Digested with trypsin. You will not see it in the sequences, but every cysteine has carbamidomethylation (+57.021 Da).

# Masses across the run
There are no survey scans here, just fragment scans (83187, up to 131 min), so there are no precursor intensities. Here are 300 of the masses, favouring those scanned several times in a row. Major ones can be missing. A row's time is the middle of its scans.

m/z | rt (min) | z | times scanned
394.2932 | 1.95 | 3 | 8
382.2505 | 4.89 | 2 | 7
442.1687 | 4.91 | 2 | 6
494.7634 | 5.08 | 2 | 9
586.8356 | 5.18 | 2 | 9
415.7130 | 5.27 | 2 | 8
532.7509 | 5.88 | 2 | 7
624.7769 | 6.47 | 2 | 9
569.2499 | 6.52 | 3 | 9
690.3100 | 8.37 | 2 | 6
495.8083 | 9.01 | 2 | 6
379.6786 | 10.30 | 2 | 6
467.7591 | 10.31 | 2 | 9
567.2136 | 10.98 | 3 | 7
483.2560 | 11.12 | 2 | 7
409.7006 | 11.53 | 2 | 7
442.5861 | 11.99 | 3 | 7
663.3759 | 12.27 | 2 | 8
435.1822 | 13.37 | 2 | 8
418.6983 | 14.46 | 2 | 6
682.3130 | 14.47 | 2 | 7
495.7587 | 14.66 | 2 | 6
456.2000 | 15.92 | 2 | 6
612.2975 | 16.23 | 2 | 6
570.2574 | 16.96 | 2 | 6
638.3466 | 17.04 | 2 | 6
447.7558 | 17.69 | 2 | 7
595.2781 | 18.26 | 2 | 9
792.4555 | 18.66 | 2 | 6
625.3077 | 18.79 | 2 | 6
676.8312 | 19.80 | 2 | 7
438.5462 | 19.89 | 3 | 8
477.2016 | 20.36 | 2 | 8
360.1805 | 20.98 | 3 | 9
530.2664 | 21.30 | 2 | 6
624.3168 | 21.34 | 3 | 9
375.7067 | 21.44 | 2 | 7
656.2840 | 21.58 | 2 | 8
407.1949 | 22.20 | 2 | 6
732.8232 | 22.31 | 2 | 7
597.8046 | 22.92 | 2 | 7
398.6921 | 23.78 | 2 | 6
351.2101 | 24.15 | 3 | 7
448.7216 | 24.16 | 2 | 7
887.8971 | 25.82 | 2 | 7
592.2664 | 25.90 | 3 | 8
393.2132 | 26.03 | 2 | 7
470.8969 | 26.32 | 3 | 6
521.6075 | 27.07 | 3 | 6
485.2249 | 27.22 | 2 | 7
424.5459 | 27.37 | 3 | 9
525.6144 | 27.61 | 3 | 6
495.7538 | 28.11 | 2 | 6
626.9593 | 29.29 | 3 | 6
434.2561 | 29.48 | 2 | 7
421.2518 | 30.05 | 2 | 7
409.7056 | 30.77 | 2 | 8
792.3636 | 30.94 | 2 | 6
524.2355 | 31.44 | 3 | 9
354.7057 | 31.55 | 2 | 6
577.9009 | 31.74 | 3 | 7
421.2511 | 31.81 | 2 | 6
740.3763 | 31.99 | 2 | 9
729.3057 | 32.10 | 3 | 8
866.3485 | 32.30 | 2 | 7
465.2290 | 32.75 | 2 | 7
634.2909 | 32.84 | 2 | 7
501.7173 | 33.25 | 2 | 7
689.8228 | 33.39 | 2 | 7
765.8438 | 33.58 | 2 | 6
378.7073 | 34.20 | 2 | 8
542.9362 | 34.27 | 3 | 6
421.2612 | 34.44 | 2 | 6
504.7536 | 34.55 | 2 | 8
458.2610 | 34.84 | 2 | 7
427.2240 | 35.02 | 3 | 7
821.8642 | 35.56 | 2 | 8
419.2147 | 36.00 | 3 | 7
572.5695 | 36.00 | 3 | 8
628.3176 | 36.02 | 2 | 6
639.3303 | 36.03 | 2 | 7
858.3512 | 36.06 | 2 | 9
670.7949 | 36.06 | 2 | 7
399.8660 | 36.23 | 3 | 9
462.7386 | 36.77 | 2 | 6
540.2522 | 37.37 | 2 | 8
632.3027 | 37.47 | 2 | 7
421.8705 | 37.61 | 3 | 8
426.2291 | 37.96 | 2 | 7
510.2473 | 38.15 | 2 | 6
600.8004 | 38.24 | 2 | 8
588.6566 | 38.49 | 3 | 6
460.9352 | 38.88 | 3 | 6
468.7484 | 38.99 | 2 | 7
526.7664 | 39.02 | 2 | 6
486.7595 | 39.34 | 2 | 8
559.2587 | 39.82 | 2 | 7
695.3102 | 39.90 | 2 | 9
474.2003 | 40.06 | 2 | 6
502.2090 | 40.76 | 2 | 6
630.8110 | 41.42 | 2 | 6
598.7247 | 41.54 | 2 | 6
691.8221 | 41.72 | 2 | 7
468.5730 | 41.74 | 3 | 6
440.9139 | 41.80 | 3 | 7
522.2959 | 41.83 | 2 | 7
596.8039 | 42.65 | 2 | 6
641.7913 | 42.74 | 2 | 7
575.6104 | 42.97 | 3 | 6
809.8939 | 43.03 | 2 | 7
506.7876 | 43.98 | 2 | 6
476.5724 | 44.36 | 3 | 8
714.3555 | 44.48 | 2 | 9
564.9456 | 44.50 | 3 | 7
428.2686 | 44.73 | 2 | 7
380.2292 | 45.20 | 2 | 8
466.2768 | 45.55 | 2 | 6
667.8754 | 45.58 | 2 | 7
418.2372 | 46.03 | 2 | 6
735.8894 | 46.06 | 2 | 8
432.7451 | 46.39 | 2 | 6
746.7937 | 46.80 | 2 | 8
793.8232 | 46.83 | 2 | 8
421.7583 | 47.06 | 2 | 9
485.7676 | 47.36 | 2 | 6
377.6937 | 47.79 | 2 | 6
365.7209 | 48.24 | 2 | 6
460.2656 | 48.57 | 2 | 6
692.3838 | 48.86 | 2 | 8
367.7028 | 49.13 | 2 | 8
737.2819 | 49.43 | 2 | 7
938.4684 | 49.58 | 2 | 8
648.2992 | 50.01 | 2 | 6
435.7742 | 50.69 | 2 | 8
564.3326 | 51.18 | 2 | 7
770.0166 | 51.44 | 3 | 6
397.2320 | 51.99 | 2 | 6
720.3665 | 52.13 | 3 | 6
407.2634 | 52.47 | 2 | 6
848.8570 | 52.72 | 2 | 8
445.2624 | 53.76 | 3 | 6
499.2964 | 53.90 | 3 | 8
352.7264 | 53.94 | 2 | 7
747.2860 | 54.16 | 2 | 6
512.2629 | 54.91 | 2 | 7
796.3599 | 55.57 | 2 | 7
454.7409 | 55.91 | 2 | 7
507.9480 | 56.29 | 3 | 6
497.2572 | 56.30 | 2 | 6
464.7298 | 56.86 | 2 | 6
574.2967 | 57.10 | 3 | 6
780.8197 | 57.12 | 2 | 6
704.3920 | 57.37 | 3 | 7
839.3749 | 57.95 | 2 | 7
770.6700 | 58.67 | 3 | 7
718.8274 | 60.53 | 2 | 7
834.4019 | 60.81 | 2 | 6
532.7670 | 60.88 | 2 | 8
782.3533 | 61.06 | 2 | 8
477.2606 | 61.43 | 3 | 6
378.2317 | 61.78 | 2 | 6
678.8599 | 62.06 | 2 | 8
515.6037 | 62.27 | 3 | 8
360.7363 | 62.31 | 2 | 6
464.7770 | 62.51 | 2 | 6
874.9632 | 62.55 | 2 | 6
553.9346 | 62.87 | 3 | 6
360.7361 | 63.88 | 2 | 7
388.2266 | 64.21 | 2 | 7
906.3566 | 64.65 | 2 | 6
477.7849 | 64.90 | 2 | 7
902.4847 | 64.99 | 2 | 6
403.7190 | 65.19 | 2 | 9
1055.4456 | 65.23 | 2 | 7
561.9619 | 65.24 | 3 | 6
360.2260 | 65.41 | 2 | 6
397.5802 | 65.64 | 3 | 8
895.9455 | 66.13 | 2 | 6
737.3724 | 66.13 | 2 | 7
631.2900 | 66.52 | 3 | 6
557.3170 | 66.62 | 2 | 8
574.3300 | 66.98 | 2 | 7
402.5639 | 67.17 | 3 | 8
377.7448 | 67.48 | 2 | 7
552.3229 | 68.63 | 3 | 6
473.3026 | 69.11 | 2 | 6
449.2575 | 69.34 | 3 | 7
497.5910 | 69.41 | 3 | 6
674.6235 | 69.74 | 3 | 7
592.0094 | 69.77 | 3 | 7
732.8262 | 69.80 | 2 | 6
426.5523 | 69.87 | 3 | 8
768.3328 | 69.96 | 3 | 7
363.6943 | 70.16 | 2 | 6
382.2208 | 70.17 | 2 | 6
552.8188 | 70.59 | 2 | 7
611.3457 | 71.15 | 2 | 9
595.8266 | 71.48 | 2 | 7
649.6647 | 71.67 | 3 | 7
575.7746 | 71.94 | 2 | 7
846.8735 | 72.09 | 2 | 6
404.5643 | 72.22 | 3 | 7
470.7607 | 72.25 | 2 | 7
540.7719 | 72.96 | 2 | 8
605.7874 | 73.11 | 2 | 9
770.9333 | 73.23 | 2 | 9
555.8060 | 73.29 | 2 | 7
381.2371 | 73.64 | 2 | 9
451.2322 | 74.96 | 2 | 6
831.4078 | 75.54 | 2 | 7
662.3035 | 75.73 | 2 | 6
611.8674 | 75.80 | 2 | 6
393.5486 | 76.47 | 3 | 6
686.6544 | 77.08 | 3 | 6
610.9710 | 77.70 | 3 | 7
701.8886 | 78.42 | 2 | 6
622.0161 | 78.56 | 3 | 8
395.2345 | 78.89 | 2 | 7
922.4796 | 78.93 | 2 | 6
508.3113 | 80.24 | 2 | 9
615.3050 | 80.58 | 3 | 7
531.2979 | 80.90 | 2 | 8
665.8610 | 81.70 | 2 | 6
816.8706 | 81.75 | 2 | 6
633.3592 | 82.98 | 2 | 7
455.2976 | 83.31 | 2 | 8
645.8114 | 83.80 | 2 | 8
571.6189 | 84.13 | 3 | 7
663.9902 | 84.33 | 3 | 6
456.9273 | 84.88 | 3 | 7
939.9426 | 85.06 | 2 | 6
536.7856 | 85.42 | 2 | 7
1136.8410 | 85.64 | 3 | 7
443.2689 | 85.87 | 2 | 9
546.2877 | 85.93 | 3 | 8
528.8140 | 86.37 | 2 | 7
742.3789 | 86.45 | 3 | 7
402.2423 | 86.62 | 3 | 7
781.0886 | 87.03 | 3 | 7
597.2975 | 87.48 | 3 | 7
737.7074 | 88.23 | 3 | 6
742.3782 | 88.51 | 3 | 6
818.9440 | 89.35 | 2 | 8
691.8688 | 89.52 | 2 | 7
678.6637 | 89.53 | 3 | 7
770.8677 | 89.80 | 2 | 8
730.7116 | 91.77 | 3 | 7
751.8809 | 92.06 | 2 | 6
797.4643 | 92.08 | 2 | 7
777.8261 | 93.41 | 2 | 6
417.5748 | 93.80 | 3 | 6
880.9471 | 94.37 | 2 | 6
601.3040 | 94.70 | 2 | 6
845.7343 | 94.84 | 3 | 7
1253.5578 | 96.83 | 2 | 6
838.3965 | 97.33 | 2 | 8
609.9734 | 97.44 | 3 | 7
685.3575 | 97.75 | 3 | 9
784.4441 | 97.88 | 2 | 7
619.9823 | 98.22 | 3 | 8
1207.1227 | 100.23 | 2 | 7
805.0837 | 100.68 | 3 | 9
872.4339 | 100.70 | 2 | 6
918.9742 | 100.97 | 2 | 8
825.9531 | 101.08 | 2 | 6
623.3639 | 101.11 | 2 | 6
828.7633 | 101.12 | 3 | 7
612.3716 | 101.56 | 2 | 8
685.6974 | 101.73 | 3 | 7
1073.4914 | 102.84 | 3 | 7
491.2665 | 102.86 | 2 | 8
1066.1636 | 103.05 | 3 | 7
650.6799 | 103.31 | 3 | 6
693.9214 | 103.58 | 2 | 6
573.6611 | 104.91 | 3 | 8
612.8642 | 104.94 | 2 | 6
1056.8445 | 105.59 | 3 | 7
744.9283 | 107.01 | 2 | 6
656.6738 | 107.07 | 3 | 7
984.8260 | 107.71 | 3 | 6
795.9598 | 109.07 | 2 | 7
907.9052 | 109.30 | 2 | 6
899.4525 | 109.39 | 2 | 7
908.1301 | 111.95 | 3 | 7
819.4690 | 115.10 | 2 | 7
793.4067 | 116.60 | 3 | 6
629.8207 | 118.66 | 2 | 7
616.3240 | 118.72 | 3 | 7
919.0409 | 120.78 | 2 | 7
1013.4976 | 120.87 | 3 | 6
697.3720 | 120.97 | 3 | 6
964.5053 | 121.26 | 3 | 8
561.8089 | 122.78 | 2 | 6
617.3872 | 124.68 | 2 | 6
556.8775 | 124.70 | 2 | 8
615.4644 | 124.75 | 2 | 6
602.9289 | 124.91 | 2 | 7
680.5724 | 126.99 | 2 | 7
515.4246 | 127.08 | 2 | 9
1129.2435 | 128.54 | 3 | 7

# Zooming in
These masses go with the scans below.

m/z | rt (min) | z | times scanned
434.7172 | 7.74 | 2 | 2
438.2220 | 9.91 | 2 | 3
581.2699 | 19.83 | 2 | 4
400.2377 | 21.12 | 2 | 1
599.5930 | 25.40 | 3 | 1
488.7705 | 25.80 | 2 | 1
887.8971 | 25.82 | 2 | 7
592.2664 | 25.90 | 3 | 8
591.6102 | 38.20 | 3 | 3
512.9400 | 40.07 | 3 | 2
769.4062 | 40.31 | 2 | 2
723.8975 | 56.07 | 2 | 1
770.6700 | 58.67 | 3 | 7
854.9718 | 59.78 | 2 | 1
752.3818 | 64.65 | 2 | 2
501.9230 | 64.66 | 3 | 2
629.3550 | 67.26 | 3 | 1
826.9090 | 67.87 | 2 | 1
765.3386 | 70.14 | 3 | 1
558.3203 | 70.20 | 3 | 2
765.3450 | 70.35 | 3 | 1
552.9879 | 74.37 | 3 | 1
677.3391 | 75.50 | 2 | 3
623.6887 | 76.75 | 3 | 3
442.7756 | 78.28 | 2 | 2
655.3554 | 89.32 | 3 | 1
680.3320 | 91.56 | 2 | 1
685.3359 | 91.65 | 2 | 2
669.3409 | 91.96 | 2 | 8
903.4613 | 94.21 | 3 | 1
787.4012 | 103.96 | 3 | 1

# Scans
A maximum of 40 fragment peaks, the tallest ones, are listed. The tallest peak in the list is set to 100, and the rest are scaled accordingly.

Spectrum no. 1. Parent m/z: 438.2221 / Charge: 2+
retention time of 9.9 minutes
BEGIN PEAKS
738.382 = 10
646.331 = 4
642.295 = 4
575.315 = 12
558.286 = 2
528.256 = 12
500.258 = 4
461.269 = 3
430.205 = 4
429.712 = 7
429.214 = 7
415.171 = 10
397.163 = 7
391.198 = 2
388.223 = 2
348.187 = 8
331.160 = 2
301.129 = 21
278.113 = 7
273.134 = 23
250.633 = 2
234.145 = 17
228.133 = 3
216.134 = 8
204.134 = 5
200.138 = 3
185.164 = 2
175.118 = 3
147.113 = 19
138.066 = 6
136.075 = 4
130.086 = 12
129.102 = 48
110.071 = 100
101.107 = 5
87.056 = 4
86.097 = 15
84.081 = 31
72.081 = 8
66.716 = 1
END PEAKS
Ranking: {"HYNINSK": "99%"}
Fragment matches: imm K-NH3 at 84.081 | imm L/I at 86.097 | imm N at 87.056 | imm K at 101.107 | imm H at 110.071 | y_1-H2O at 129.102 | y_1-NH3 at 130.086 | imm Y at 136.075 | y_1 at 147.113 | int. NI-CO at 200.138 | y_2-H2O at 216.134 | int. NI at 228.133 | y_2 at 234.145 | a_2 at 273.134 | int. YN at 278.113 | b_2 at 301.129 | y_3-NH3 at 331.160 | y_3 at 348.187 | int. YNI at 391.198 | b_3-H2O at 397.163 | b_3 at 415.171 | precursor-H2O 2+ at 429.214 | precursor-NH3 2+ at 429.712 | y_4 at 461.269 | a_4 at 500.258 | b_4 at 528.256 | y_5-NH3 at 558.286 | y_5 at 575.315 | b_5 at 642.295 | y_6 at 738.382

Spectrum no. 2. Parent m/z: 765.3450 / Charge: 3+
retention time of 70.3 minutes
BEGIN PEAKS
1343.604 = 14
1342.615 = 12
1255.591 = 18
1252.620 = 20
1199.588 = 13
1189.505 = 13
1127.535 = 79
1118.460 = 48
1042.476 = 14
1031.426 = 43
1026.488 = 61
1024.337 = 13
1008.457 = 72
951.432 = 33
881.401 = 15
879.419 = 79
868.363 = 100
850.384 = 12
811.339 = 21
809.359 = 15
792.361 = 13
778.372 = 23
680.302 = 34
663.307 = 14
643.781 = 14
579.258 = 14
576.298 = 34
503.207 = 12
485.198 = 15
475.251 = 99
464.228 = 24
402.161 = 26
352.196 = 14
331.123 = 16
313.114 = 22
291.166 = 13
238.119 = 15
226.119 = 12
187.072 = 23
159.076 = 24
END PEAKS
Ranking: {"TLHPDNMAAGPASYGMTDTMGR": "90%"}
Fragment matches: int. AGP at 226.119 | b_3 at 352.196 | y_4 at 464.228 | y_5 at 579.258 | y_12 2+ at 643.781 | y_6 at 680.302 | b_7 at 809.359 | y_7 at 811.339 | y_8 at 868.363 | b_9 at 951.432 | b_10 at 1008.457 | y_9 at 1031.426 | y_10 at 1118.460 | y_11 at 1189.505

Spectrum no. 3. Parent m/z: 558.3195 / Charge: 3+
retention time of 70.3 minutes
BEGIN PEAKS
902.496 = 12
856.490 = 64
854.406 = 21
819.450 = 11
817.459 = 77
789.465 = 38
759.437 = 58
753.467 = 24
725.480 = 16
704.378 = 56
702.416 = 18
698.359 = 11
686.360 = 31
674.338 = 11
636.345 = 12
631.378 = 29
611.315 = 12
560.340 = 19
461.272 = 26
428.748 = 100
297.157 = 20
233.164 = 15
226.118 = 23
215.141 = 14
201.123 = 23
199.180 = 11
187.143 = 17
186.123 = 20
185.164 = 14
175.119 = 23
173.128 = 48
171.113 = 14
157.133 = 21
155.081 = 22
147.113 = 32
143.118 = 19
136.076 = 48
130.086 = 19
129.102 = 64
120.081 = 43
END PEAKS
Ranking: {"RIM[Oxidation]LSSLPGAAVSQVK": "99%"}
Fragment matches: y_1-H2O at 129.102 | y_1-NH3 at 130.086 | int. AV-CO at 143.118 | y_1 at 147.113 | int. PG at 155.081 | int. AV at 171.113 | int. LS-CO at 173.128 | int. LS at 201.123 | int. PGA at 226.118 | int. PGAA at 297.157 | y_9 2+ at 428.748 | y_4 at 461.272 | y_5 at 560.340 | y_6 at 631.378 | b_6-H2O at 686.360 | y_7 at 702.416 | b_6 at 704.378 | b_7-CH4SO at 753.467 | y_8 at 759.437 | a_7 at 789.465 | b_7 at 817.459 | y_9 at 856.490

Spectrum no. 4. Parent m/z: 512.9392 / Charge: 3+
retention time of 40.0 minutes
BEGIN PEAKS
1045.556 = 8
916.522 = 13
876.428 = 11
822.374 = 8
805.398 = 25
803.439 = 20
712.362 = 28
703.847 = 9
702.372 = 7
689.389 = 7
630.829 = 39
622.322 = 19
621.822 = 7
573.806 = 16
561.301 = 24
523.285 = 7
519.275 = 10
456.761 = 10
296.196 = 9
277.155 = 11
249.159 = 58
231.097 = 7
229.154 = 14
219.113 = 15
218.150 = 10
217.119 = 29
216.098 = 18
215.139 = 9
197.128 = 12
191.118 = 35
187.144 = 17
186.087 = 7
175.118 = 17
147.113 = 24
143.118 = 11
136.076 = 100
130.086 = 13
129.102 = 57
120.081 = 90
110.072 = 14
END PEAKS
Ranking: {"LYNTEINKGESIR": "99%"}
Fragment matches: imm Y at 136.076 | y_1 at 175.118 | int. NT at 216.098 | int. TE at 231.097 | a_2 at 249.159 | b_2 at 277.155 | y_9 2+ at 523.285 | y_5 at 561.301 | y_10 2+ at 573.806 | y_11-H2O 2+ at 621.822 | y_11-NH3 2+ at 622.322 | y_11 2+ at 630.829 | y_6 at 689.389 | y_12-NH3 2+ at 703.847 | y_12 2+ at 712.362 | y_7 at 803.439 | y_8 at 916.522 | y_9 at 1045.556

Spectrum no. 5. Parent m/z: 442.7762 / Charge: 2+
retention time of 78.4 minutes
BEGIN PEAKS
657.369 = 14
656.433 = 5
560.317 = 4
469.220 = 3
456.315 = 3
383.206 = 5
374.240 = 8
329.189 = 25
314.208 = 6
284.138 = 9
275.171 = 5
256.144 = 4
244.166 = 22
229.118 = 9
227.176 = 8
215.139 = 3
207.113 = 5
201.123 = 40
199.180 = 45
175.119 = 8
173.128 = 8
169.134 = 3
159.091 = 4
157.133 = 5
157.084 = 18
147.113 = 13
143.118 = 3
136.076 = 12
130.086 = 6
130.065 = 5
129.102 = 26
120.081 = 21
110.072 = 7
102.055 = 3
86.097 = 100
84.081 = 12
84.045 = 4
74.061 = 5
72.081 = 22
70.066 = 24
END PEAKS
Ranking: {"LIPWVQK as its M+1 isotope": "85%"}
Fragment matches: imm P at 70.066 | imm V at 72.081 | imm Q-NH3 at 84.045 | imm K-NH3 at 84.081 | imm L/I at 86.097 | y_1-H2O at 129.102 | y_1-NH3 at 130.086 | y_1 at 147.113 | imm W at 159.091 | a_2 at 199.180 | b_2 at 227.176 | int. PW-CO at 256.144 | y_2 at 275.171 | int. PW at 284.138 | y_5 2+ at 329.189 | y_3 at 374.240 | int. PWV at 383.206 | y_4 at 560.317 | y_5 at 657.369

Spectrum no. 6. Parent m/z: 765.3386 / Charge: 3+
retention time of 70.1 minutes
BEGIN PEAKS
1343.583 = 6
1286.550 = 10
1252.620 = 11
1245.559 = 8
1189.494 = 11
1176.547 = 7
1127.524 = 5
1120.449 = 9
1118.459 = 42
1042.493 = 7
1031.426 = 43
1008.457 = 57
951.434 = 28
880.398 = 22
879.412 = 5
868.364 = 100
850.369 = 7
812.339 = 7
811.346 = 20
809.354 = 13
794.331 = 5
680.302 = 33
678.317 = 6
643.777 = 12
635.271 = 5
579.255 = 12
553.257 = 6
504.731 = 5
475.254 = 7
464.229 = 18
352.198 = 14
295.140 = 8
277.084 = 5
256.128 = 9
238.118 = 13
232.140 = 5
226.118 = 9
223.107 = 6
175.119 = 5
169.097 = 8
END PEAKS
Same precursor as scan 2 and at about the same time. The peaks in common include scan 2's y_5, y_6, y_7, y_8, y_9, y_10, y_11 and y_12 2+.
Ranking: {"TLHPDNMAAGPASYGMTDTMGR": "99%"}
Fragment matches: int. PA at 169.097 | y_1 at 175.119 | int. AGP at 226.118 | y_2 at 232.140 | int. PAS-H2O at 238.118 | int. PAS at 256.128 | b_3 at 352.198 | y_4 at 464.229 | b_10 2+ at 504.731 | b_11 2+ at 553.257 | y_5 at 579.255 | y_12 2+ at 643.777 | b_6 at 678.317 | y_6 at 680.302 | b_7 at 809.354 | y_7 at 811.346 | y_8 at 868.364 | b_8 at 880.398 | b_9 at 951.434 | b_10 at 1008.457 | y_9 at 1031.426 | y_10 at 1118.459 | b_12 at 1176.547 | y_11 at 1189.494 | b_13-H2O at 1245.559 | y_12 at 1286.550

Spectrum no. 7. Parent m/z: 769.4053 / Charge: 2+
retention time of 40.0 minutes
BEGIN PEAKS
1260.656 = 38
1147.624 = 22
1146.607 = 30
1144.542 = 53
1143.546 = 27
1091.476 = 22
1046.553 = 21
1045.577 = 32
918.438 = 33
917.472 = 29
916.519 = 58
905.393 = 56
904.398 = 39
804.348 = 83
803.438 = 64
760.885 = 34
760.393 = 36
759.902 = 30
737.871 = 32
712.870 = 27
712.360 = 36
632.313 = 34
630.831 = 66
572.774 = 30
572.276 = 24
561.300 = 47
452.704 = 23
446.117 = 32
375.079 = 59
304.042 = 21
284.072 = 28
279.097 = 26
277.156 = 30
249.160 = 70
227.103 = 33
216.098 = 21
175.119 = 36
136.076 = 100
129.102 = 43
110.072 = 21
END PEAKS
Ranking: {"LYNTEINKGESIR as its M+1 isotope": "99%"}
Fragment matches: imm Y at 136.076 | y_1 at 175.119 | int. NT at 216.098 | a_2 at 249.160 | b_2 at 277.156 | y_5 at 561.300 | y_11 2+ at 630.831 | y_12 2+ at 712.360 | precursor-H2O 2+ at 759.902 | precursor-NH3 2+ at 760.393 | y_7 at 803.438 | y_8 at 916.519 | y_10 at 1146.607 | y_11 at 1260.656

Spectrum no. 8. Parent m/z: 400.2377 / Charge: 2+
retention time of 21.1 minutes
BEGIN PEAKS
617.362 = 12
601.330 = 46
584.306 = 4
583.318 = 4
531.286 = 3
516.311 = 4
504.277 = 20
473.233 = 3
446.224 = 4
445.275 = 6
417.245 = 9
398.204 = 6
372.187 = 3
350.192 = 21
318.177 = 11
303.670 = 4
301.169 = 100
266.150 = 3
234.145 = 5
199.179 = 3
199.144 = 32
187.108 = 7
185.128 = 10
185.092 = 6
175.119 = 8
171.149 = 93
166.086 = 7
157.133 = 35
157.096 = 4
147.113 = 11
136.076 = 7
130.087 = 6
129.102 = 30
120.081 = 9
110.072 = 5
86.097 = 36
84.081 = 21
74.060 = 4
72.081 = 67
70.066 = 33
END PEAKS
Ranking: {"VVPSVNGK": "98%"}
Fragment matches: imm P at 70.066 | imm V at 72.081 | imm K-NH3 at 84.081 | y_1-H2O at 129.102 | y_1-NH3 at 130.087 | y_1 at 147.113 | int. PS-CO at 157.096 | a_2 at 171.149 | int. PS at 185.092 | y_2-NH3 at 187.108 | b_2 at 199.144 | y_6 2+ at 301.169 | y_3 at 318.177 | int. PSVN at 398.204 | y_4 at 417.245 | y_5 at 504.277 | y_6-H2O at 583.318 | y_6-NH3 at 584.306 | y_6 at 601.330

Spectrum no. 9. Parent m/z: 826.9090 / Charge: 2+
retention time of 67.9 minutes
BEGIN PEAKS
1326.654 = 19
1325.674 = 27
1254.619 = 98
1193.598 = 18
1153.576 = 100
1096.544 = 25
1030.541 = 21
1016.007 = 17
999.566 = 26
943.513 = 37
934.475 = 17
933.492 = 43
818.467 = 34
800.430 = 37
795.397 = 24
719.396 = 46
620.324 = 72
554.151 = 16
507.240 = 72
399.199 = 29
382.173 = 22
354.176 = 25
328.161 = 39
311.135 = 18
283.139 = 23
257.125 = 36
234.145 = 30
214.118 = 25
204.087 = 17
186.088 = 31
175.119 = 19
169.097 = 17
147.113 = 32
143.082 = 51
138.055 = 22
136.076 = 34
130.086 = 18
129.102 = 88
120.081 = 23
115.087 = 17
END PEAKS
Ranking: {"AAANATGYDVVLGTDSK": "99%"}
Fragment matches: a_2 at 115.087 | y_1-H2O at 129.102 | y_1-NH3 at 130.086 | imm Y at 136.076 | b_2 at 143.082 | y_1 at 147.113 | int. AN at 186.088 | b_3 at 214.118 | y_2 at 234.145 | int. AAN at 257.125 | b_4-NH3 at 311.135 | b_4 at 328.161 | b_5-NH3 at 382.173 | b_5 at 399.199 | y_5 at 507.240 | y_6 at 620.324 | y_7 at 719.396 | y_8 at 818.467 | y_9 at 933.492 | y_10 at 1096.544 | y_11 at 1153.576 | y_12 at 1254.619

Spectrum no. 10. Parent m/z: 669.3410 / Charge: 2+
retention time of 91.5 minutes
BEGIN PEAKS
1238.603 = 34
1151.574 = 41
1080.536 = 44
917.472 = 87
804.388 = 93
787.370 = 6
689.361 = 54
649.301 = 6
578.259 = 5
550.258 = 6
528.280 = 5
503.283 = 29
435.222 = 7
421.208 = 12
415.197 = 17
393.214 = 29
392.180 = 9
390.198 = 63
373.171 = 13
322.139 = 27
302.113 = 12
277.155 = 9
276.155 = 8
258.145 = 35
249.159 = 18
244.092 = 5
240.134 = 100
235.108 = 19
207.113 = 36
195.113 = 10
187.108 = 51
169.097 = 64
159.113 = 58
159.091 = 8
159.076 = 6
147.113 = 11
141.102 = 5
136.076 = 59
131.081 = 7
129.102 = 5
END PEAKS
Ranking: {"VSAYIDWINEK": "99%"}
Fragment matches: y_1-H2O at 129.102 | int. SA-CO at 131.081 | imm Y at 136.076 | y_1 at 147.113 | int. SA at 159.076 | imm W at 159.091 | a_2 at 159.113 | b_2-H2O at 169.097 | b_2 at 187.108 | int. AY-CO at 207.113 | int. AY at 235.108 | b_3-H2O at 240.134 | int. NE at 244.092 | int. YI-CO at 249.159 | b_3 at 258.145 | y_2 at 276.155 | int. YI at 277.155 | int. DW at 302.113 | int. SAY at 322.139 | y_3-NH3 at 373.171 | y_3 at 390.198 | int. YID at 392.180 | a_4 at 393.214 | int. IDW at 415.197 | b_4 at 421.208 | int. SAYI at 435.222 | y_4 at 503.283 | int. IDWI at 528.280 | int. YIDW at 578.259 | y_5 at 689.361 | y_6 at 804.388 | y_7 at 917.472 | y_8 at 1080.536 | y_9 at 1151.574 | y_10 at 1238.603

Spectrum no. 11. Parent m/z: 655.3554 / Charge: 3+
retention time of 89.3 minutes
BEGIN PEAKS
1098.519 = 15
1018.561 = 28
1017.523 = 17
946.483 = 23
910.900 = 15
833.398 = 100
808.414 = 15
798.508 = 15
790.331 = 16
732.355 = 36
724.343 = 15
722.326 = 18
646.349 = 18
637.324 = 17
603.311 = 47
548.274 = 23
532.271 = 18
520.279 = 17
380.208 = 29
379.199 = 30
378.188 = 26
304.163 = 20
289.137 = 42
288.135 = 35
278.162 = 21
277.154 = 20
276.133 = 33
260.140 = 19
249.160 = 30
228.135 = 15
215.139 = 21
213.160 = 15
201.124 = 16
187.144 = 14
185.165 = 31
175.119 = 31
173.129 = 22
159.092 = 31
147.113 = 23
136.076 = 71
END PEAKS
Ranking: {"KFLKPGFEAITEAVEER": "99%"}
Fragment matches: y_1 at 175.119 | y_2 at 304.163 | y_4 at 532.271 | y_5 at 603.311 | y_6 at 732.355 | y_7 at 833.398 | y_8 at 946.483 | y_9 at 1017.523 | b_9 at 1018.561

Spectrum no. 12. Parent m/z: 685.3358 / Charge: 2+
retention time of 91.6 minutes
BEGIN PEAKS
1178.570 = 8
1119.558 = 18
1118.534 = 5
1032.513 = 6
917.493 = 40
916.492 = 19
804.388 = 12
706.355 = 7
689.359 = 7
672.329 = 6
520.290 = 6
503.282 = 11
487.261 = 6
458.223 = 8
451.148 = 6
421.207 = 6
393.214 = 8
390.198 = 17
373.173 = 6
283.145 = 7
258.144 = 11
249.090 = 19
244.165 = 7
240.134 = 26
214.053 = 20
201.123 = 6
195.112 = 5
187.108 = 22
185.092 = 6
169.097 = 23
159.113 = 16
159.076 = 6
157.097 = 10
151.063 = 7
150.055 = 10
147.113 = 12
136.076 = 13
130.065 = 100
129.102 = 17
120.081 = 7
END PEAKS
Ranking: unknown

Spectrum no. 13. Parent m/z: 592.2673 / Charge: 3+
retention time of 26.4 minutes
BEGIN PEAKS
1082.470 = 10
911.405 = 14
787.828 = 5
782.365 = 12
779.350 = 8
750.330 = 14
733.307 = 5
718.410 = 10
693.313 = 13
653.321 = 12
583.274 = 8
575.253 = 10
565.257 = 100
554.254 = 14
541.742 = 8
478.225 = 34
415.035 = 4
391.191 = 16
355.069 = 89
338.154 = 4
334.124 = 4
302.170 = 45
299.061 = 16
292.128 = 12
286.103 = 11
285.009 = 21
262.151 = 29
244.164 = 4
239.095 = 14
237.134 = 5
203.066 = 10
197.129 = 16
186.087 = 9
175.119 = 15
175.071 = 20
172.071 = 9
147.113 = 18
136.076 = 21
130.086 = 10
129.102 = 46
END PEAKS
Ranking: {"DSTIHVEENGQSSESR": "99%"}
Fragment matches: int. NG at 172.071 | a_2 at 175.071 | y_1 at 175.119 | int. GQ at 186.087 | b_2 at 203.066 | int. HV at 237.134 | y_2 at 262.151 | b_3-H2O at 286.103 | int. STI at 302.170 | y_6-H2O 2+ at 338.154 | y_3 at 391.191 | y_4 at 478.225 | b_10 2+ at 541.742 | b_5 at 554.254 | y_5 at 565.257 | b_6 at 653.321 | y_6 at 693.313 | y_7-NH3 at 733.307 | y_7 at 750.330 | b_7 at 782.365 | b_8 at 911.405 | b_10 at 1082.470

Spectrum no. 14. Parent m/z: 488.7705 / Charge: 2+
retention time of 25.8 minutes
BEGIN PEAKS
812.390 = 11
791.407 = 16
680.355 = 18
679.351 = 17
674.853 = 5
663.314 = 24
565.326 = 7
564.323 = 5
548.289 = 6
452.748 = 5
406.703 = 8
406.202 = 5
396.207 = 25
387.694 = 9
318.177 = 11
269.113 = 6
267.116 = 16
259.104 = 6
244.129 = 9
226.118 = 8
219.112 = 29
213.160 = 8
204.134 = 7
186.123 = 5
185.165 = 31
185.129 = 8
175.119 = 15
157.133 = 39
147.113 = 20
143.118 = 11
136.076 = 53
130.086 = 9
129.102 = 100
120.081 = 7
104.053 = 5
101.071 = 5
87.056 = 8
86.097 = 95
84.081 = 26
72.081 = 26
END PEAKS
Ranking: unidentified

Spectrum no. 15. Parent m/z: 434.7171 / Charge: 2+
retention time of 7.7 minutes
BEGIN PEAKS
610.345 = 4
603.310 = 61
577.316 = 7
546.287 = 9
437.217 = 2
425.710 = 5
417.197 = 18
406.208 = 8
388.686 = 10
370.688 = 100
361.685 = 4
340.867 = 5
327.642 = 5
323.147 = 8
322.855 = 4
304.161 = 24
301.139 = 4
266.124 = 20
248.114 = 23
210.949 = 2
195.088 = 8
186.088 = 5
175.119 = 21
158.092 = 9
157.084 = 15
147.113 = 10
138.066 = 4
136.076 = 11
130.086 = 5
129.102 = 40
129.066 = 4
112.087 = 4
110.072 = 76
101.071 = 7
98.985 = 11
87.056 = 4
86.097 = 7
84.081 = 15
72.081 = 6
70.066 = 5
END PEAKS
Ranking: {"GAHGLEER": "50%", "GAHGIEER": "50%"}
Fragment matches under the best match: imm L/I at 86.097 | a_2 at 101.071 | imm H at 110.072 | imm R-NH3 at 112.087 | b_2 at 129.066 | y_1-NH3 at 158.092 | y_1 at 175.119 | int. HG at 195.088 | b_3-H2O at 248.114 | b_3 at 266.124 | y_2 at 304.161 | b_4 at 323.147 | y_6-H2O 2+ at 361.685 | y_6 2+ at 370.688 | y_7 2+ at 406.208 | precursor-H2O 2+ at 425.710 | int. HGLE at 437.217 | y_4 at 546.287 | y_5 at 603.310

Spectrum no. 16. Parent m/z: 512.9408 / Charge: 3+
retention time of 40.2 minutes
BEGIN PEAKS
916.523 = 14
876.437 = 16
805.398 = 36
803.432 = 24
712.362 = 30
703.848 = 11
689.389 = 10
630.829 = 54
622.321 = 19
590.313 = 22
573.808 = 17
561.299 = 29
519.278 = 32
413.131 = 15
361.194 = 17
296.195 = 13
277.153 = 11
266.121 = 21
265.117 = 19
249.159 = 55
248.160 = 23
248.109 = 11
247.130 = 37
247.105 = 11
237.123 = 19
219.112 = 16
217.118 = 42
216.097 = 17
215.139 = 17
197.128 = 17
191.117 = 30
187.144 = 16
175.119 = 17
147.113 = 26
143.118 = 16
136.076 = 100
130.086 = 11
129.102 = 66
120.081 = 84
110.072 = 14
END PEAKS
Same precursor as scan 4 and at about the same time. The peaks in common include scan 4's y_1, y_5, y_6, y_7, y_8, y_10 2+, y_11 2+ and y_12 2+.
Ranking: {"LYNTEINKGESIR": "99%"}
Fragment matches: imm Y at 136.076 | y_1 at 175.119 | a_2 at 249.159 | b_2 at 277.153 | y_5 at 561.299 | y_10 2+ at 573.808 | y_11-NH3 2+ at 622.321 | y_11 2+ at 630.829 | y_6 at 689.389 | y_12-NH3 2+ at 703.848 | y_12 2+ at 712.362 | y_7 at 803.432 | y_8 at 916.523

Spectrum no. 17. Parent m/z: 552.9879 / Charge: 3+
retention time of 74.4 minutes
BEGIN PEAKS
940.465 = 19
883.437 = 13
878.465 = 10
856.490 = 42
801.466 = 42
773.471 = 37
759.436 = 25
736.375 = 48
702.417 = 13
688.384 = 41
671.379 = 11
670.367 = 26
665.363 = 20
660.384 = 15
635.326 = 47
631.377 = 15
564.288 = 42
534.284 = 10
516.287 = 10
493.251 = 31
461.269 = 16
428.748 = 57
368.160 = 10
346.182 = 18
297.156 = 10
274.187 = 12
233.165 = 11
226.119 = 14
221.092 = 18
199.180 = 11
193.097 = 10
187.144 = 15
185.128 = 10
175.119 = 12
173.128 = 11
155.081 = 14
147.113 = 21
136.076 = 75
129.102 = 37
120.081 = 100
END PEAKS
Compared with scan 3, the neutral mass is about 15.99 Da lighter. The peaks in common include scan 3's y_1, y_4, y_6, y_7, y_8, y_9 and y_9 2+. Moved by the same mass: that scan's b_6 to 688.384, b_7 to 801.466.
Ranking: {"RIMLSSLPGAAVSQVK": "90%"}
Fragment matches: y_1-H2O at 129.102 | y_1 at 147.113 | int. PGA at 226.119 | int. PGAA at 297.156 | y_9 2+ at 428.748 | y_4 at 461.269 | y_6 at 631.377 | a_6 at 660.384 | b_6-H2O at 670.367 | b_6 at 688.384 | y_7 at 702.417 | y_8 at 759.436 | a_7 at 773.471 | b_7 at 801.466 | y_9 at 856.490
Probable second peptide in the scan: YGFTAAFGGGR/2 at m/z 552.27, with y_1 at 175.119 | b_2 at 221.092 | y_4 at 346.182 | b_3 at 368.160 | y_5 at 493.251 | y_6 at 564.288 | y_7 at 635.326 | y_8 at 736.375 | y_9 at 883.437 | y_10 at 940.465

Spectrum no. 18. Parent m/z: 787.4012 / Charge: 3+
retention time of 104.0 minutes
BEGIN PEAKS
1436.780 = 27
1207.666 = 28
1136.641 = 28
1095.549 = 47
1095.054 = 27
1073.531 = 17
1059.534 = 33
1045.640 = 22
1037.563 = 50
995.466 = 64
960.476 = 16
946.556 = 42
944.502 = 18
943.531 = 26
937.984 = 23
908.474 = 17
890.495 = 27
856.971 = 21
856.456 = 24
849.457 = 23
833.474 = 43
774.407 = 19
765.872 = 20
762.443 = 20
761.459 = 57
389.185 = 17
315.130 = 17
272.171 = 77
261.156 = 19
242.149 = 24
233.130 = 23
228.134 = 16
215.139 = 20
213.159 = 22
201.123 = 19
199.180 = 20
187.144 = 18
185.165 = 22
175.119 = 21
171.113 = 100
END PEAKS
Ranking: {"VAAGADYFQTQAVFEPEKFIK as its M+1 isotope": "99%"}
Fragment matches: b_2 at 171.113 | b_3 at 242.149 | int. AGAD at 315.130 | y_6 at 761.459 | y_13-NH3 2+ at 774.407 | y_14 2+ at 856.456 | y_7 at 890.495 | y_15 2+ at 937.984 | y_8 at 1037.563 | y_18 2+ at 1059.534 | y_19 2+ at 1095.054 | y_19 2+ isotope at 1095.549 | y_9 at 1136.641 | y_10 at 1207.666 | y_12 at 1436.780

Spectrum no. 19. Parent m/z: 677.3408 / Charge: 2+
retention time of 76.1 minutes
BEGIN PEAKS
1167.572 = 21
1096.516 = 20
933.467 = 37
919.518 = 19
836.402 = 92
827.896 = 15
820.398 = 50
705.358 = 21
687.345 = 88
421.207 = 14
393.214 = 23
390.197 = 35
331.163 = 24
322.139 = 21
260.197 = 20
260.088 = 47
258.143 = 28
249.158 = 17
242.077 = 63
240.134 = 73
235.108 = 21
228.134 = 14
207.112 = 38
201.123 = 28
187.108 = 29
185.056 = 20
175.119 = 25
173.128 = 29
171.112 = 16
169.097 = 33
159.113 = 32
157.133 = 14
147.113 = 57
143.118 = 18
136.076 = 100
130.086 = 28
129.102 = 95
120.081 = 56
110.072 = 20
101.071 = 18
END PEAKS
Relative to scan 10, the neutral mass is about 16.00 Da heavier. Shared peaks include scan 10's b_2, b_3, b_4, y_1 and y_3. Moved by the same mass: scan 10's y_5 to 705.358, y_6 to 820.398, y_7 to 933.467, y_8 to 1096.516, y_9 to 1167.572.
Ranking: {"VSAYIDW[Oxidation]INEK": "75%"}
Fragment matches: y_1-H2O at 129.102 | y_1-NH3 at 130.086 | imm Y at 136.076 | y_1 at 147.113 | a_2 at 159.113 | b_2-H2O at 169.097 | b_2 at 187.108 | int. AY-CO at 207.112 | int. IN at 228.134 | int. AY at 235.108 | b_3-H2O at 240.134 | b_3 at 258.143 | int. SAY at 322.139 | y_3 at 390.197 | a_4 at 393.214 | b_4 at 421.207 | y_5-H2O at 687.345 | y_5 at 705.358 | y_6 at 820.398 | y_7 at 933.467 | y_8 at 1096.516 | y_9 at 1167.572

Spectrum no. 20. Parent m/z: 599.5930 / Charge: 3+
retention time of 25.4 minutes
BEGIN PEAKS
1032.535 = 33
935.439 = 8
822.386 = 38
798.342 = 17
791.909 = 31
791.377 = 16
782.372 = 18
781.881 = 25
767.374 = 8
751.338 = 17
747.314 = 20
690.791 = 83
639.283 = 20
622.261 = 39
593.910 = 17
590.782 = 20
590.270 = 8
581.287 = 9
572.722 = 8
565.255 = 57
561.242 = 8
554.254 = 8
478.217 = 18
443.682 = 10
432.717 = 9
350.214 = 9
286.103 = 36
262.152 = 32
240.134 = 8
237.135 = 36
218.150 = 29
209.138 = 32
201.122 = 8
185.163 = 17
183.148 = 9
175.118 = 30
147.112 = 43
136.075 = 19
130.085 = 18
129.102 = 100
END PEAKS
Relative to scan 13, this peptide measures about 21.98 Da heavier. Recurring here: that scan's b_5, b_7, y_1, y_2, y_4 and y_5.
Ranking: {"DSTIHVEENGQSSESR and a sodium ion in place of a proton (+21.982 Da), position not fixed by the fragments": "90%"}
Fragment matches: y_1 at 175.118 | y_2 at 262.152 | b_3-H2O at 286.103 | int. IHV at 350.214 | y_4 at 478.217 | b_5 at 554.254 | y_5 at 565.255 | y_10 2+ at 572.722 | precursor-NH3 3+ at 593.910 | y_11 2+ at 622.261 | y_12 2+ at 690.791 | b_7 at 782.372

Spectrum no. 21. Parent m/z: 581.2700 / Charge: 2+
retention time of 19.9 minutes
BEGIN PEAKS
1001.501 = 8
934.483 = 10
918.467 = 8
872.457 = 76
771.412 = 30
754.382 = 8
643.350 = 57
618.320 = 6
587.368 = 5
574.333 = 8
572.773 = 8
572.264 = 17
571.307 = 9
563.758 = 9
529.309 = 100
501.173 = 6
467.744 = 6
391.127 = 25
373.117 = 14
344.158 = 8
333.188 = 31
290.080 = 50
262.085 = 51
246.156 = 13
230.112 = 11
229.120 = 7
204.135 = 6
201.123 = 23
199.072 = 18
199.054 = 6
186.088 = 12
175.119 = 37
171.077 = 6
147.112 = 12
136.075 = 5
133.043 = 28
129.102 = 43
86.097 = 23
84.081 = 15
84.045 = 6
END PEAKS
Ranking: {"CETQNPVSAR": "99%"}
Fragment matches: imm E-H2O at 84.045 | a_1 at 133.043 | y_1 at 175.119 | int. TQ at 230.112 | y_2 at 246.156 | a_2 at 262.085 | b_2 at 290.080 | y_3 at 333.188 | int. TQN at 344.158 | b_3-H2O at 373.117 | b_3 at 391.127 | b_4-H2O at 501.173 | y_5 at 529.309 | precursor-H2O 2+ at 572.264 | y_6 at 643.350 | y_7-NH3 at 754.382 | y_7 at 771.412 | y_8 at 872.457 | y_9 at 1001.501

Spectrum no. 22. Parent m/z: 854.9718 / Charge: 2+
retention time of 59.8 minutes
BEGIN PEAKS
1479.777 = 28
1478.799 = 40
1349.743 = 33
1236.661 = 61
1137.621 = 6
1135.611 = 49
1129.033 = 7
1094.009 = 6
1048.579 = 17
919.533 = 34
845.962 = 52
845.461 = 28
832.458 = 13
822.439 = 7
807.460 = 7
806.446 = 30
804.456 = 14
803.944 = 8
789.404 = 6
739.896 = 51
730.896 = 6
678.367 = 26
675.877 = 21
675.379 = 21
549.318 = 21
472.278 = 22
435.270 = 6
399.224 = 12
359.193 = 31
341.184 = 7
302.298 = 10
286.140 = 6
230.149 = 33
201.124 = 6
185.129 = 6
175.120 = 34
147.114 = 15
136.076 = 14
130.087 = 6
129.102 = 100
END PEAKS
Ranking: no peptide assigned
Seems to contain ions of: TKELTSELKENFIR/2 at m/z 854.47, with y_1 at 175.120 | b_2 at 230.149 | b_3 at 359.193 | y_3 at 435.270 | b_4 at 472.278 | y_4 at 549.318 | b_7 at 789.404 | y_6 at 806.446 | y_7 at 919.533 | y_8 at 1048.579 | y_9 at 1135.611 | y_10 at 1236.661 | y_11 at 1349.743

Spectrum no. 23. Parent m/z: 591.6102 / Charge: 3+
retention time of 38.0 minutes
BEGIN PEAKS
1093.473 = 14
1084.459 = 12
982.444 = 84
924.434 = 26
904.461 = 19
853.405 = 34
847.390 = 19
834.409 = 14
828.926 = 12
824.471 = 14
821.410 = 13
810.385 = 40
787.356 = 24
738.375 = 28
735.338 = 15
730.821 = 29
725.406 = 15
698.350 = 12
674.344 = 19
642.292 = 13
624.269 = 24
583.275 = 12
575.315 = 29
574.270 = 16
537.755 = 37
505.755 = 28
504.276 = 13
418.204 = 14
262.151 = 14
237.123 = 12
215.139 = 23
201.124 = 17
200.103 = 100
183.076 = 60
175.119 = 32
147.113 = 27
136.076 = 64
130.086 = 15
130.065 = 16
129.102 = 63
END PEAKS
Ranking: {"AQLGGVYCNPASHGEGR": "99%"}
Fragment matches: imm Y at 136.076 | y_1 at 175.119 | b_2-NH3 at 183.076 | b_2 at 200.103 | y_4 at 418.204 | y_11 2+ at 624.269 | y_6 at 642.292 | y_14 2+ at 730.821 | y_15 2+ at 787.356 | y_8 at 810.385 | y_9 at 924.434 | y_10 at 1084.459

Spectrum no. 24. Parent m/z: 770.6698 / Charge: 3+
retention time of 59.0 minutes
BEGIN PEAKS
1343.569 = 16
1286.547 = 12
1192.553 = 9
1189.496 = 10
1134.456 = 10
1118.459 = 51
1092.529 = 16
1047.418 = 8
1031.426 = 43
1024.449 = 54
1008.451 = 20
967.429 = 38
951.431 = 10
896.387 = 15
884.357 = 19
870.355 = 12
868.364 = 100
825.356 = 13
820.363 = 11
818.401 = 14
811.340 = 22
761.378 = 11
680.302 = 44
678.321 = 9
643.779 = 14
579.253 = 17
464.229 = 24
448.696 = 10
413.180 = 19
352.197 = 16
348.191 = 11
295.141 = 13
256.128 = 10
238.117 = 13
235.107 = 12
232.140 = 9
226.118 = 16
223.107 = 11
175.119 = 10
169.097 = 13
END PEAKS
Against scan 2, this peptide measures about 15.97 Da heavier. Recurring here: that scan's y_5, y_6, y_7, y_8, y_9, y_10, y_11 and y_12 2+. Moved by the same mass: scan 2's b_9 to 967.429, b_10 to 1024.449.
Ranking: {"TLHPDNM[Oxidation]AAGPASYGMTDTMGR": "99%"}
Fragment matches: int. PA at 169.097 | y_1 at 175.119 | int. AGP at 226.118 | y_2 at 232.140 | int. PAS-H2O at 238.117 | int. PAS at 256.128 | b_3 at 352.197 | b_7 2+ at 413.180 | b_8 2+ at 448.696 | y_4 at 464.229 | y_5 at 579.253 | y_12 2+ at 643.779 | b_6 at 678.321 | y_6 at 680.302 | y_7 at 811.340 | b_7 at 825.356 | y_8 at 868.364 | b_8 at 896.387 | b_9 at 967.429 | b_10 at 1024.449 | y_9 at 1031.426 | y_10 at 1118.459 | y_11 at 1189.496 | y_12 at 1286.547 | y_13 at 1343.569

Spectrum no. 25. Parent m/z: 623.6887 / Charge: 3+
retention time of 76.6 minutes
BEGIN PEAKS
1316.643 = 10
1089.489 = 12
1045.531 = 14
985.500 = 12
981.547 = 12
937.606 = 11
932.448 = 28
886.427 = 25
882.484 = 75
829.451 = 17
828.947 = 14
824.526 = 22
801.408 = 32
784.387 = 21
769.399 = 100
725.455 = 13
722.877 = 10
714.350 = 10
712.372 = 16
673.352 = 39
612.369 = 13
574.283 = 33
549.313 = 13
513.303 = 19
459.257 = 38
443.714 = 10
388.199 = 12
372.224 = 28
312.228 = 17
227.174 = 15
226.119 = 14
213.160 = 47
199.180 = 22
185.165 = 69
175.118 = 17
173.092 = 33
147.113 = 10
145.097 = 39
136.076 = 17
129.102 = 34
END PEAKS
Ranking: {"IVVLKDGVIMQVDSPQK": "99%"}
Fragment matches: y_1-H2O at 129.102 | y_1 at 147.113 | a_2 at 185.165 | b_2 at 213.160 | int. PQ at 226.119 | b_3 at 312.228 | y_3 at 372.224 | y_4 at 459.257 | y_5 at 574.283 | y_6 at 673.352 | y_13 2+ at 722.877 | b_7 at 725.455 | y_7-NH3 at 784.387 | y_7 at 801.408 | b_8 at 824.526 | y_15 2+ at 828.947 | y_15 2+ isotope at 829.451 | y_8 at 932.448 | b_9 at 937.606 | y_9 at 1045.531 | y_12 at 1316.643

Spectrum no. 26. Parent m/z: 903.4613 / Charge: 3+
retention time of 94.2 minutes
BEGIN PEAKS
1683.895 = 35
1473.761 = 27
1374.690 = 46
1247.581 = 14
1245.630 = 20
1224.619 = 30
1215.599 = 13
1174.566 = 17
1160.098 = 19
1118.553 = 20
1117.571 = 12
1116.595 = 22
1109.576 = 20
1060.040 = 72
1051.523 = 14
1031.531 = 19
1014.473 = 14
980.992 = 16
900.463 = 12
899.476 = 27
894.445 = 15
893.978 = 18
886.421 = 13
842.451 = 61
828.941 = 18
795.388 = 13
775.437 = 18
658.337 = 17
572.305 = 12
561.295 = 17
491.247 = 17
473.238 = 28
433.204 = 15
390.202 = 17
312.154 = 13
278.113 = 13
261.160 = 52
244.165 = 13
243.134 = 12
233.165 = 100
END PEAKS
Ranking: {"FIETVGTYNPLVEENQVTLKEER": "99%"}
Fragment matches: a_2 at 233.165 | int. IE at 243.134 | b_2 at 261.160 | int. YN at 278.113 | b_3 at 390.202 | y_3 at 433.204 | b_4-H2O at 473.238 | b_4 at 491.247 | y_4 at 561.295 | b_5-H2O at 572.305 | y_6 at 775.437 | y_14 2+ at 842.451 | y_15 2+ at 899.476 | y_16 2+ at 980.992 | y_17 2+ at 1031.531 | y_18-NH3 2+ at 1051.523 | y_18 2+ at 1060.040 | y_19 2+ at 1109.576 | y_9 at 1116.595 | y_20 2+ at 1160.098 | y_21-H2O 2+ at 1215.599 | y_21 2+ at 1224.619 | y_10 at 1245.630 | y_11 at 1374.690 | y_12 at 1473.761 | y_14 at 1683.895

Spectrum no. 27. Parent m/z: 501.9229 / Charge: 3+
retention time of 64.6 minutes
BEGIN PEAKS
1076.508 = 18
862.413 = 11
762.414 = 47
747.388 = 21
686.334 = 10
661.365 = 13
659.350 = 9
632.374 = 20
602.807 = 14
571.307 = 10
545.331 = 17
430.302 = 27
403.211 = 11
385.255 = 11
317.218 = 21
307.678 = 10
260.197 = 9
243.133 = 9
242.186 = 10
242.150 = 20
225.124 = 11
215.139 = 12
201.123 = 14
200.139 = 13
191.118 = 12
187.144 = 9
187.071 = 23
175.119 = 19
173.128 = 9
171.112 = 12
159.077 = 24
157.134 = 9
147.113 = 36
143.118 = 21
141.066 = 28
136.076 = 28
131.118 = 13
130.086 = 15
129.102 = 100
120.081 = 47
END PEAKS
Ranking: {"ADLKDVDDSDLGLK": "99%"}
Fragment matches: y_1-H2O at 129.102 | y_1-NH3 at 130.086 | y_1 at 147.113 | a_2 at 159.077 | b_2 at 187.071 | y_2-H2O at 242.186 | y_2 at 260.197 | y_6-H2O 2+ at 307.678 | y_3 at 317.218 | y_4 at 430.302 | y_5 at 545.331 | y_11 2+ at 602.807 | y_12 2+ at 659.350 | y_7 at 747.388 | y_8 at 862.413 | y_10 at 1076.508

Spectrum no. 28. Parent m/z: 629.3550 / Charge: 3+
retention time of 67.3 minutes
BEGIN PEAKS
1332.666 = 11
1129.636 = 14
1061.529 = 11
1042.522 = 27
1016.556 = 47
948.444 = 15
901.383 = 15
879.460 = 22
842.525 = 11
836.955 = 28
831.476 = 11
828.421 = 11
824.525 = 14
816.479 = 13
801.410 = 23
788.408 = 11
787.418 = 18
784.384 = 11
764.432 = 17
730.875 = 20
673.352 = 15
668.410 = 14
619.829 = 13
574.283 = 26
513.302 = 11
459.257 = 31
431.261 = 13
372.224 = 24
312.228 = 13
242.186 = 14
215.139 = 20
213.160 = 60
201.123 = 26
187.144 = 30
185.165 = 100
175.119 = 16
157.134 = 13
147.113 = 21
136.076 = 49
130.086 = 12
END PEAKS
Ranking: {"IVVLKDGVIM[Oxidation]QVDSPQK as its M+1 isotope": "99%"}
Fragment matches: y_1-NH3 at 130.086 | y_1 at 147.113 | a_2 at 185.165 | b_2 at 213.160 | int. LK at 242.186 | b_3 at 312.228 | y_3 at 372.224 | y_4 at 459.257 | y_5 at 574.283 | y_6 at 673.352 | y_13 2+ at 730.875 | y_7-NH3 at 784.384 | y_14 2+ at 787.418 | y_7 at 801.410 | b_8 at 824.525 | y_15 2+ at 836.955 | y_8 at 948.444 | y_9 at 1061.529

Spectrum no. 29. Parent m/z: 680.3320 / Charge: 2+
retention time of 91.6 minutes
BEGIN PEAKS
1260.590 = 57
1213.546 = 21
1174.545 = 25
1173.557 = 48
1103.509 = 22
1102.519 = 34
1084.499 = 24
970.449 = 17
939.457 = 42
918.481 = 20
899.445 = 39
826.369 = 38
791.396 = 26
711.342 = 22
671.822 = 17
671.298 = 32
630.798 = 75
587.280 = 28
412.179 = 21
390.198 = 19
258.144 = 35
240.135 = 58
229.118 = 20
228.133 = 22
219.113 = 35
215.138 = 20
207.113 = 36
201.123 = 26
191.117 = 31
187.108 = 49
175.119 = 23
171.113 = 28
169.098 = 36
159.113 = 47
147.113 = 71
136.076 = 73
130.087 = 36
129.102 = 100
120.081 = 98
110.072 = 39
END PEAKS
Compared with scan 10, the neutral mass is about 21.98 Da heavier. Shared peaks include scan 10's b_2, b_3, y_1 and y_3. Shifted by that mass: that scan's y_6 to 826.369, y_7 to 939.457, y_8 to 1102.519, y_9 to 1173.557, y_10 to 1260.590.
Ranking: {"VSAYIDWINEK, carrying a sodium ion in place of a proton (+21.982 Da) at an undetermined site": "90%"}
Fragment matches: y_1-H2O at 129.102 | y_1-NH3 at 130.087 | imm Y at 136.076 | y_1 at 147.113 | a_2 at 159.113 | b_2-H2O at 169.098 | b_2 at 187.108 | int. IN at 228.133 | b_3-H2O at 240.135 | b_3 at 258.144 | y_3 at 390.198 | y_9 2+ at 587.280 | y_10 2+ at 630.798 | b_6 at 671.298 | precursor-NH3 2+ at 671.822 | y_6 at 826.369 | y_7 at 939.457 | b_8 at 970.449 | b_9 at 1084.499 | y_8 at 1102.519 | y_9 at 1173.557 | b_10 at 1213.546 | y_10 at 1260.590

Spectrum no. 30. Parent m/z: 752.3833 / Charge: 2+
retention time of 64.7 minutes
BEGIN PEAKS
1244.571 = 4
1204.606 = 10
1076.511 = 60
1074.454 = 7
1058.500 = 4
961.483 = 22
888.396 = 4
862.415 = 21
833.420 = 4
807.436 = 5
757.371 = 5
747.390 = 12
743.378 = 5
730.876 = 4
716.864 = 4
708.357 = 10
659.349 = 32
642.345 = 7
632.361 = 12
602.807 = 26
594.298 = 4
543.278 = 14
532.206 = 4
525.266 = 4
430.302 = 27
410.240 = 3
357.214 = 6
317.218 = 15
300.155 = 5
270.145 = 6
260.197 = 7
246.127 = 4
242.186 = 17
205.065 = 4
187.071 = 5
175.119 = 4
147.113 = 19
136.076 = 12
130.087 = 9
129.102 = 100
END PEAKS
The same neutral mass as scan 27, at another charge and at about the same time. Shared peaks include scan 27's y_2, y_3, y_4, y_7, y_8, y_10, y_11 2+ and y_12 2+.
Ranking: {"ADLKDVDDSDLGLK": "99%"}
Fragment matches: y_1-H2O at 129.102 | y_1-NH3 at 130.087 | y_1 at 147.113 | b_2 at 187.071 | y_2-H2O at 242.186 | y_2 at 260.197 | b_3 at 300.155 | y_3 at 317.218 | int. DLK at 357.214 | b_4-H2O at 410.240 | y_4 at 430.302 | b_5-H2O at 525.266 | b_5 at 543.278 | y_11-NH3 2+ at 594.298 | y_11 2+ at 602.807 | y_6 at 632.361 | b_6 at 642.345 | y_12 2+ at 659.349 | y_13 2+ at 716.864 | precursor-H2O 2+ at 743.378 | y_7 at 747.390 | b_7 at 757.371 | y_8 at 862.415 | y_9 at 961.483 | y_10-H2O at 1058.500 | b_10 at 1074.454 | y_10 at 1076.511 | y_11 at 1204.606 | b_12 at 1244.571

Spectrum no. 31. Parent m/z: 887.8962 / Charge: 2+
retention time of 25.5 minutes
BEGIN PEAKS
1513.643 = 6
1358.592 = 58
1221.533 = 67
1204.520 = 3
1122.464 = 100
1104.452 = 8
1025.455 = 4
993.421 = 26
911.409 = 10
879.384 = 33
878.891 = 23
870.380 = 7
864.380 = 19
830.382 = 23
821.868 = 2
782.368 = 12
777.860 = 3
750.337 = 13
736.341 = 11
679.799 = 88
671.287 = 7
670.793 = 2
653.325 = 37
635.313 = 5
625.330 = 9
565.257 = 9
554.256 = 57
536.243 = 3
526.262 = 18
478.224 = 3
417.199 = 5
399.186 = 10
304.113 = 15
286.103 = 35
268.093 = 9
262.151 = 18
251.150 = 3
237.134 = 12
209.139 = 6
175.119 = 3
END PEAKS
Same neutral mass as scan 13, at another charge. The peaks in common include that scan's b_6, b_7, b_8, y_1, y_2, y_4, y_5 and y_7.
Ranking: {"DSTIHVEENGQSSESR": "99%"}
Fragment matches: y_1 at 175.119 | int. HV-CO at 209.139 | int. HV at 237.134 | int. IH at 251.150 | y_2 at 262.151 | b_3-H2O at 286.103 | b_3 at 304.113 | b_4-H2O at 399.186 | b_4 at 417.199 | y_4 at 478.224 | a_5 at 526.262 | b_5-H2O at 536.243 | b_5 at 554.256 | y_5 at 565.257 | a_6 at 625.330 | b_6-H2O at 635.313 | b_6 at 653.325 | y_12-H2O 2+ at 670.793 | y_12-NH3 2+ at 671.287 | y_12 2+ at 679.799 | y_13 2+ at 736.341 | y_7 at 750.337 | y_14-H2O 2+ at 777.860 | b_7 at 782.368 | y_15-NH3 2+ at 821.868 | y_15 2+ at 830.382 | y_8 at 864.380 | precursor-H2O 2+ at 878.891 | precursor-NH3 2+ at 879.384 | b_8 at 911.409 | y_9 at 993.421 | b_9 at 1025.455 | y_10-H2O at 1104.452 | y_10 at 1122.464 | y_11 at 1221.533 | y_12 at 1358.592 | b_14 at 1513.643

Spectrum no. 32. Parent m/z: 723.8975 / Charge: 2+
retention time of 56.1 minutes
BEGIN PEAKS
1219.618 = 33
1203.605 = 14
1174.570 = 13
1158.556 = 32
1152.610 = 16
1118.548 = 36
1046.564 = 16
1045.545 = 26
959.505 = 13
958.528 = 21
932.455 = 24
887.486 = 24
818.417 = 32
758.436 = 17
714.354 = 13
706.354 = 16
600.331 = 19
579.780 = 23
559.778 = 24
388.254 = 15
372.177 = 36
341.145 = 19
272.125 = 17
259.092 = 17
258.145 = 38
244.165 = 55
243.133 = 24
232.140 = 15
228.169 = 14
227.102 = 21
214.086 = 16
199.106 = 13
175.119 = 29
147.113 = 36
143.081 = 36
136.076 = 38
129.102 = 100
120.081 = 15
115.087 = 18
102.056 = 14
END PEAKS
Ranking: no confident match

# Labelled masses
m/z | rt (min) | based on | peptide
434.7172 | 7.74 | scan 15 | GAHGLEER (I or L uncertain)
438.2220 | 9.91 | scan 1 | HYNINSK
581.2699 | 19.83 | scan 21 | CETQNPVSAR
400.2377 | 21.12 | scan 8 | VVPSVNGK
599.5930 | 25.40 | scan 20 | DSTIHVEENGQSSESR with a sodium ion in place of a proton (+21.982 Da) (unlocalised)
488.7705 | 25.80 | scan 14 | no label
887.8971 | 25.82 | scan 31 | DSTIHVEENGQSSESR
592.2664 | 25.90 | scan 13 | DSTIHVEENGQSSESR
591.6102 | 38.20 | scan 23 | AQLGGVYCNPASHGEGR
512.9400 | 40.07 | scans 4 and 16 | LYNTEINKGESIR
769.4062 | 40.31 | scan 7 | LYNTEINKGESIR as its M+1 isotope
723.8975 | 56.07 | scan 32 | no label
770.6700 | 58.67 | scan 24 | TLHPDNM[Oxidation]AAGPASYGMTDTMGR
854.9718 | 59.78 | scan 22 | no label
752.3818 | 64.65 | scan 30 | ADLKDVDDSDLGLK
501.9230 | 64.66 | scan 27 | ADLKDVDDSDLGLK
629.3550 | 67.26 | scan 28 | IVVLKDGVIM[Oxidation]QVDSPQK as its M+1 isotope
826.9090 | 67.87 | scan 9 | AAANATGYDVVLGTDSK
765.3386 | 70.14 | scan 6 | TLHPDNMAAGPASYGMTDTMGR
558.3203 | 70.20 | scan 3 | RIM[Oxidation]LSSLPGAAVSQVK
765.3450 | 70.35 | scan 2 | TLHPDNMAAGPASYGMTDTMGR
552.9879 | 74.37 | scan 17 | RIMLSSLPGAAVSQVK
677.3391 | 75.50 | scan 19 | VSAYIDW[Oxidation]INEK (uncertain)
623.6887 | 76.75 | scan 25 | IVVLKDGVIMQVDSPQK
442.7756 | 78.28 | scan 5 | LIPWVQK as its M+1 isotope
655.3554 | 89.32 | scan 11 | KFLKPGFEAITEAVEER
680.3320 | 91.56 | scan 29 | VSAYIDWINEK and a sodium ion in place of a proton (+21.982 Da), position not fixed by the fragments
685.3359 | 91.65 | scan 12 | no label
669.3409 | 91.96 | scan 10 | VSAYIDWINEK
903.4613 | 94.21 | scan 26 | FIETVGTYNPLVEENQVTLKEER
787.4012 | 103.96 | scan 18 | VAAGADYFQTQAVFEPEKFIK as its M+1 isotope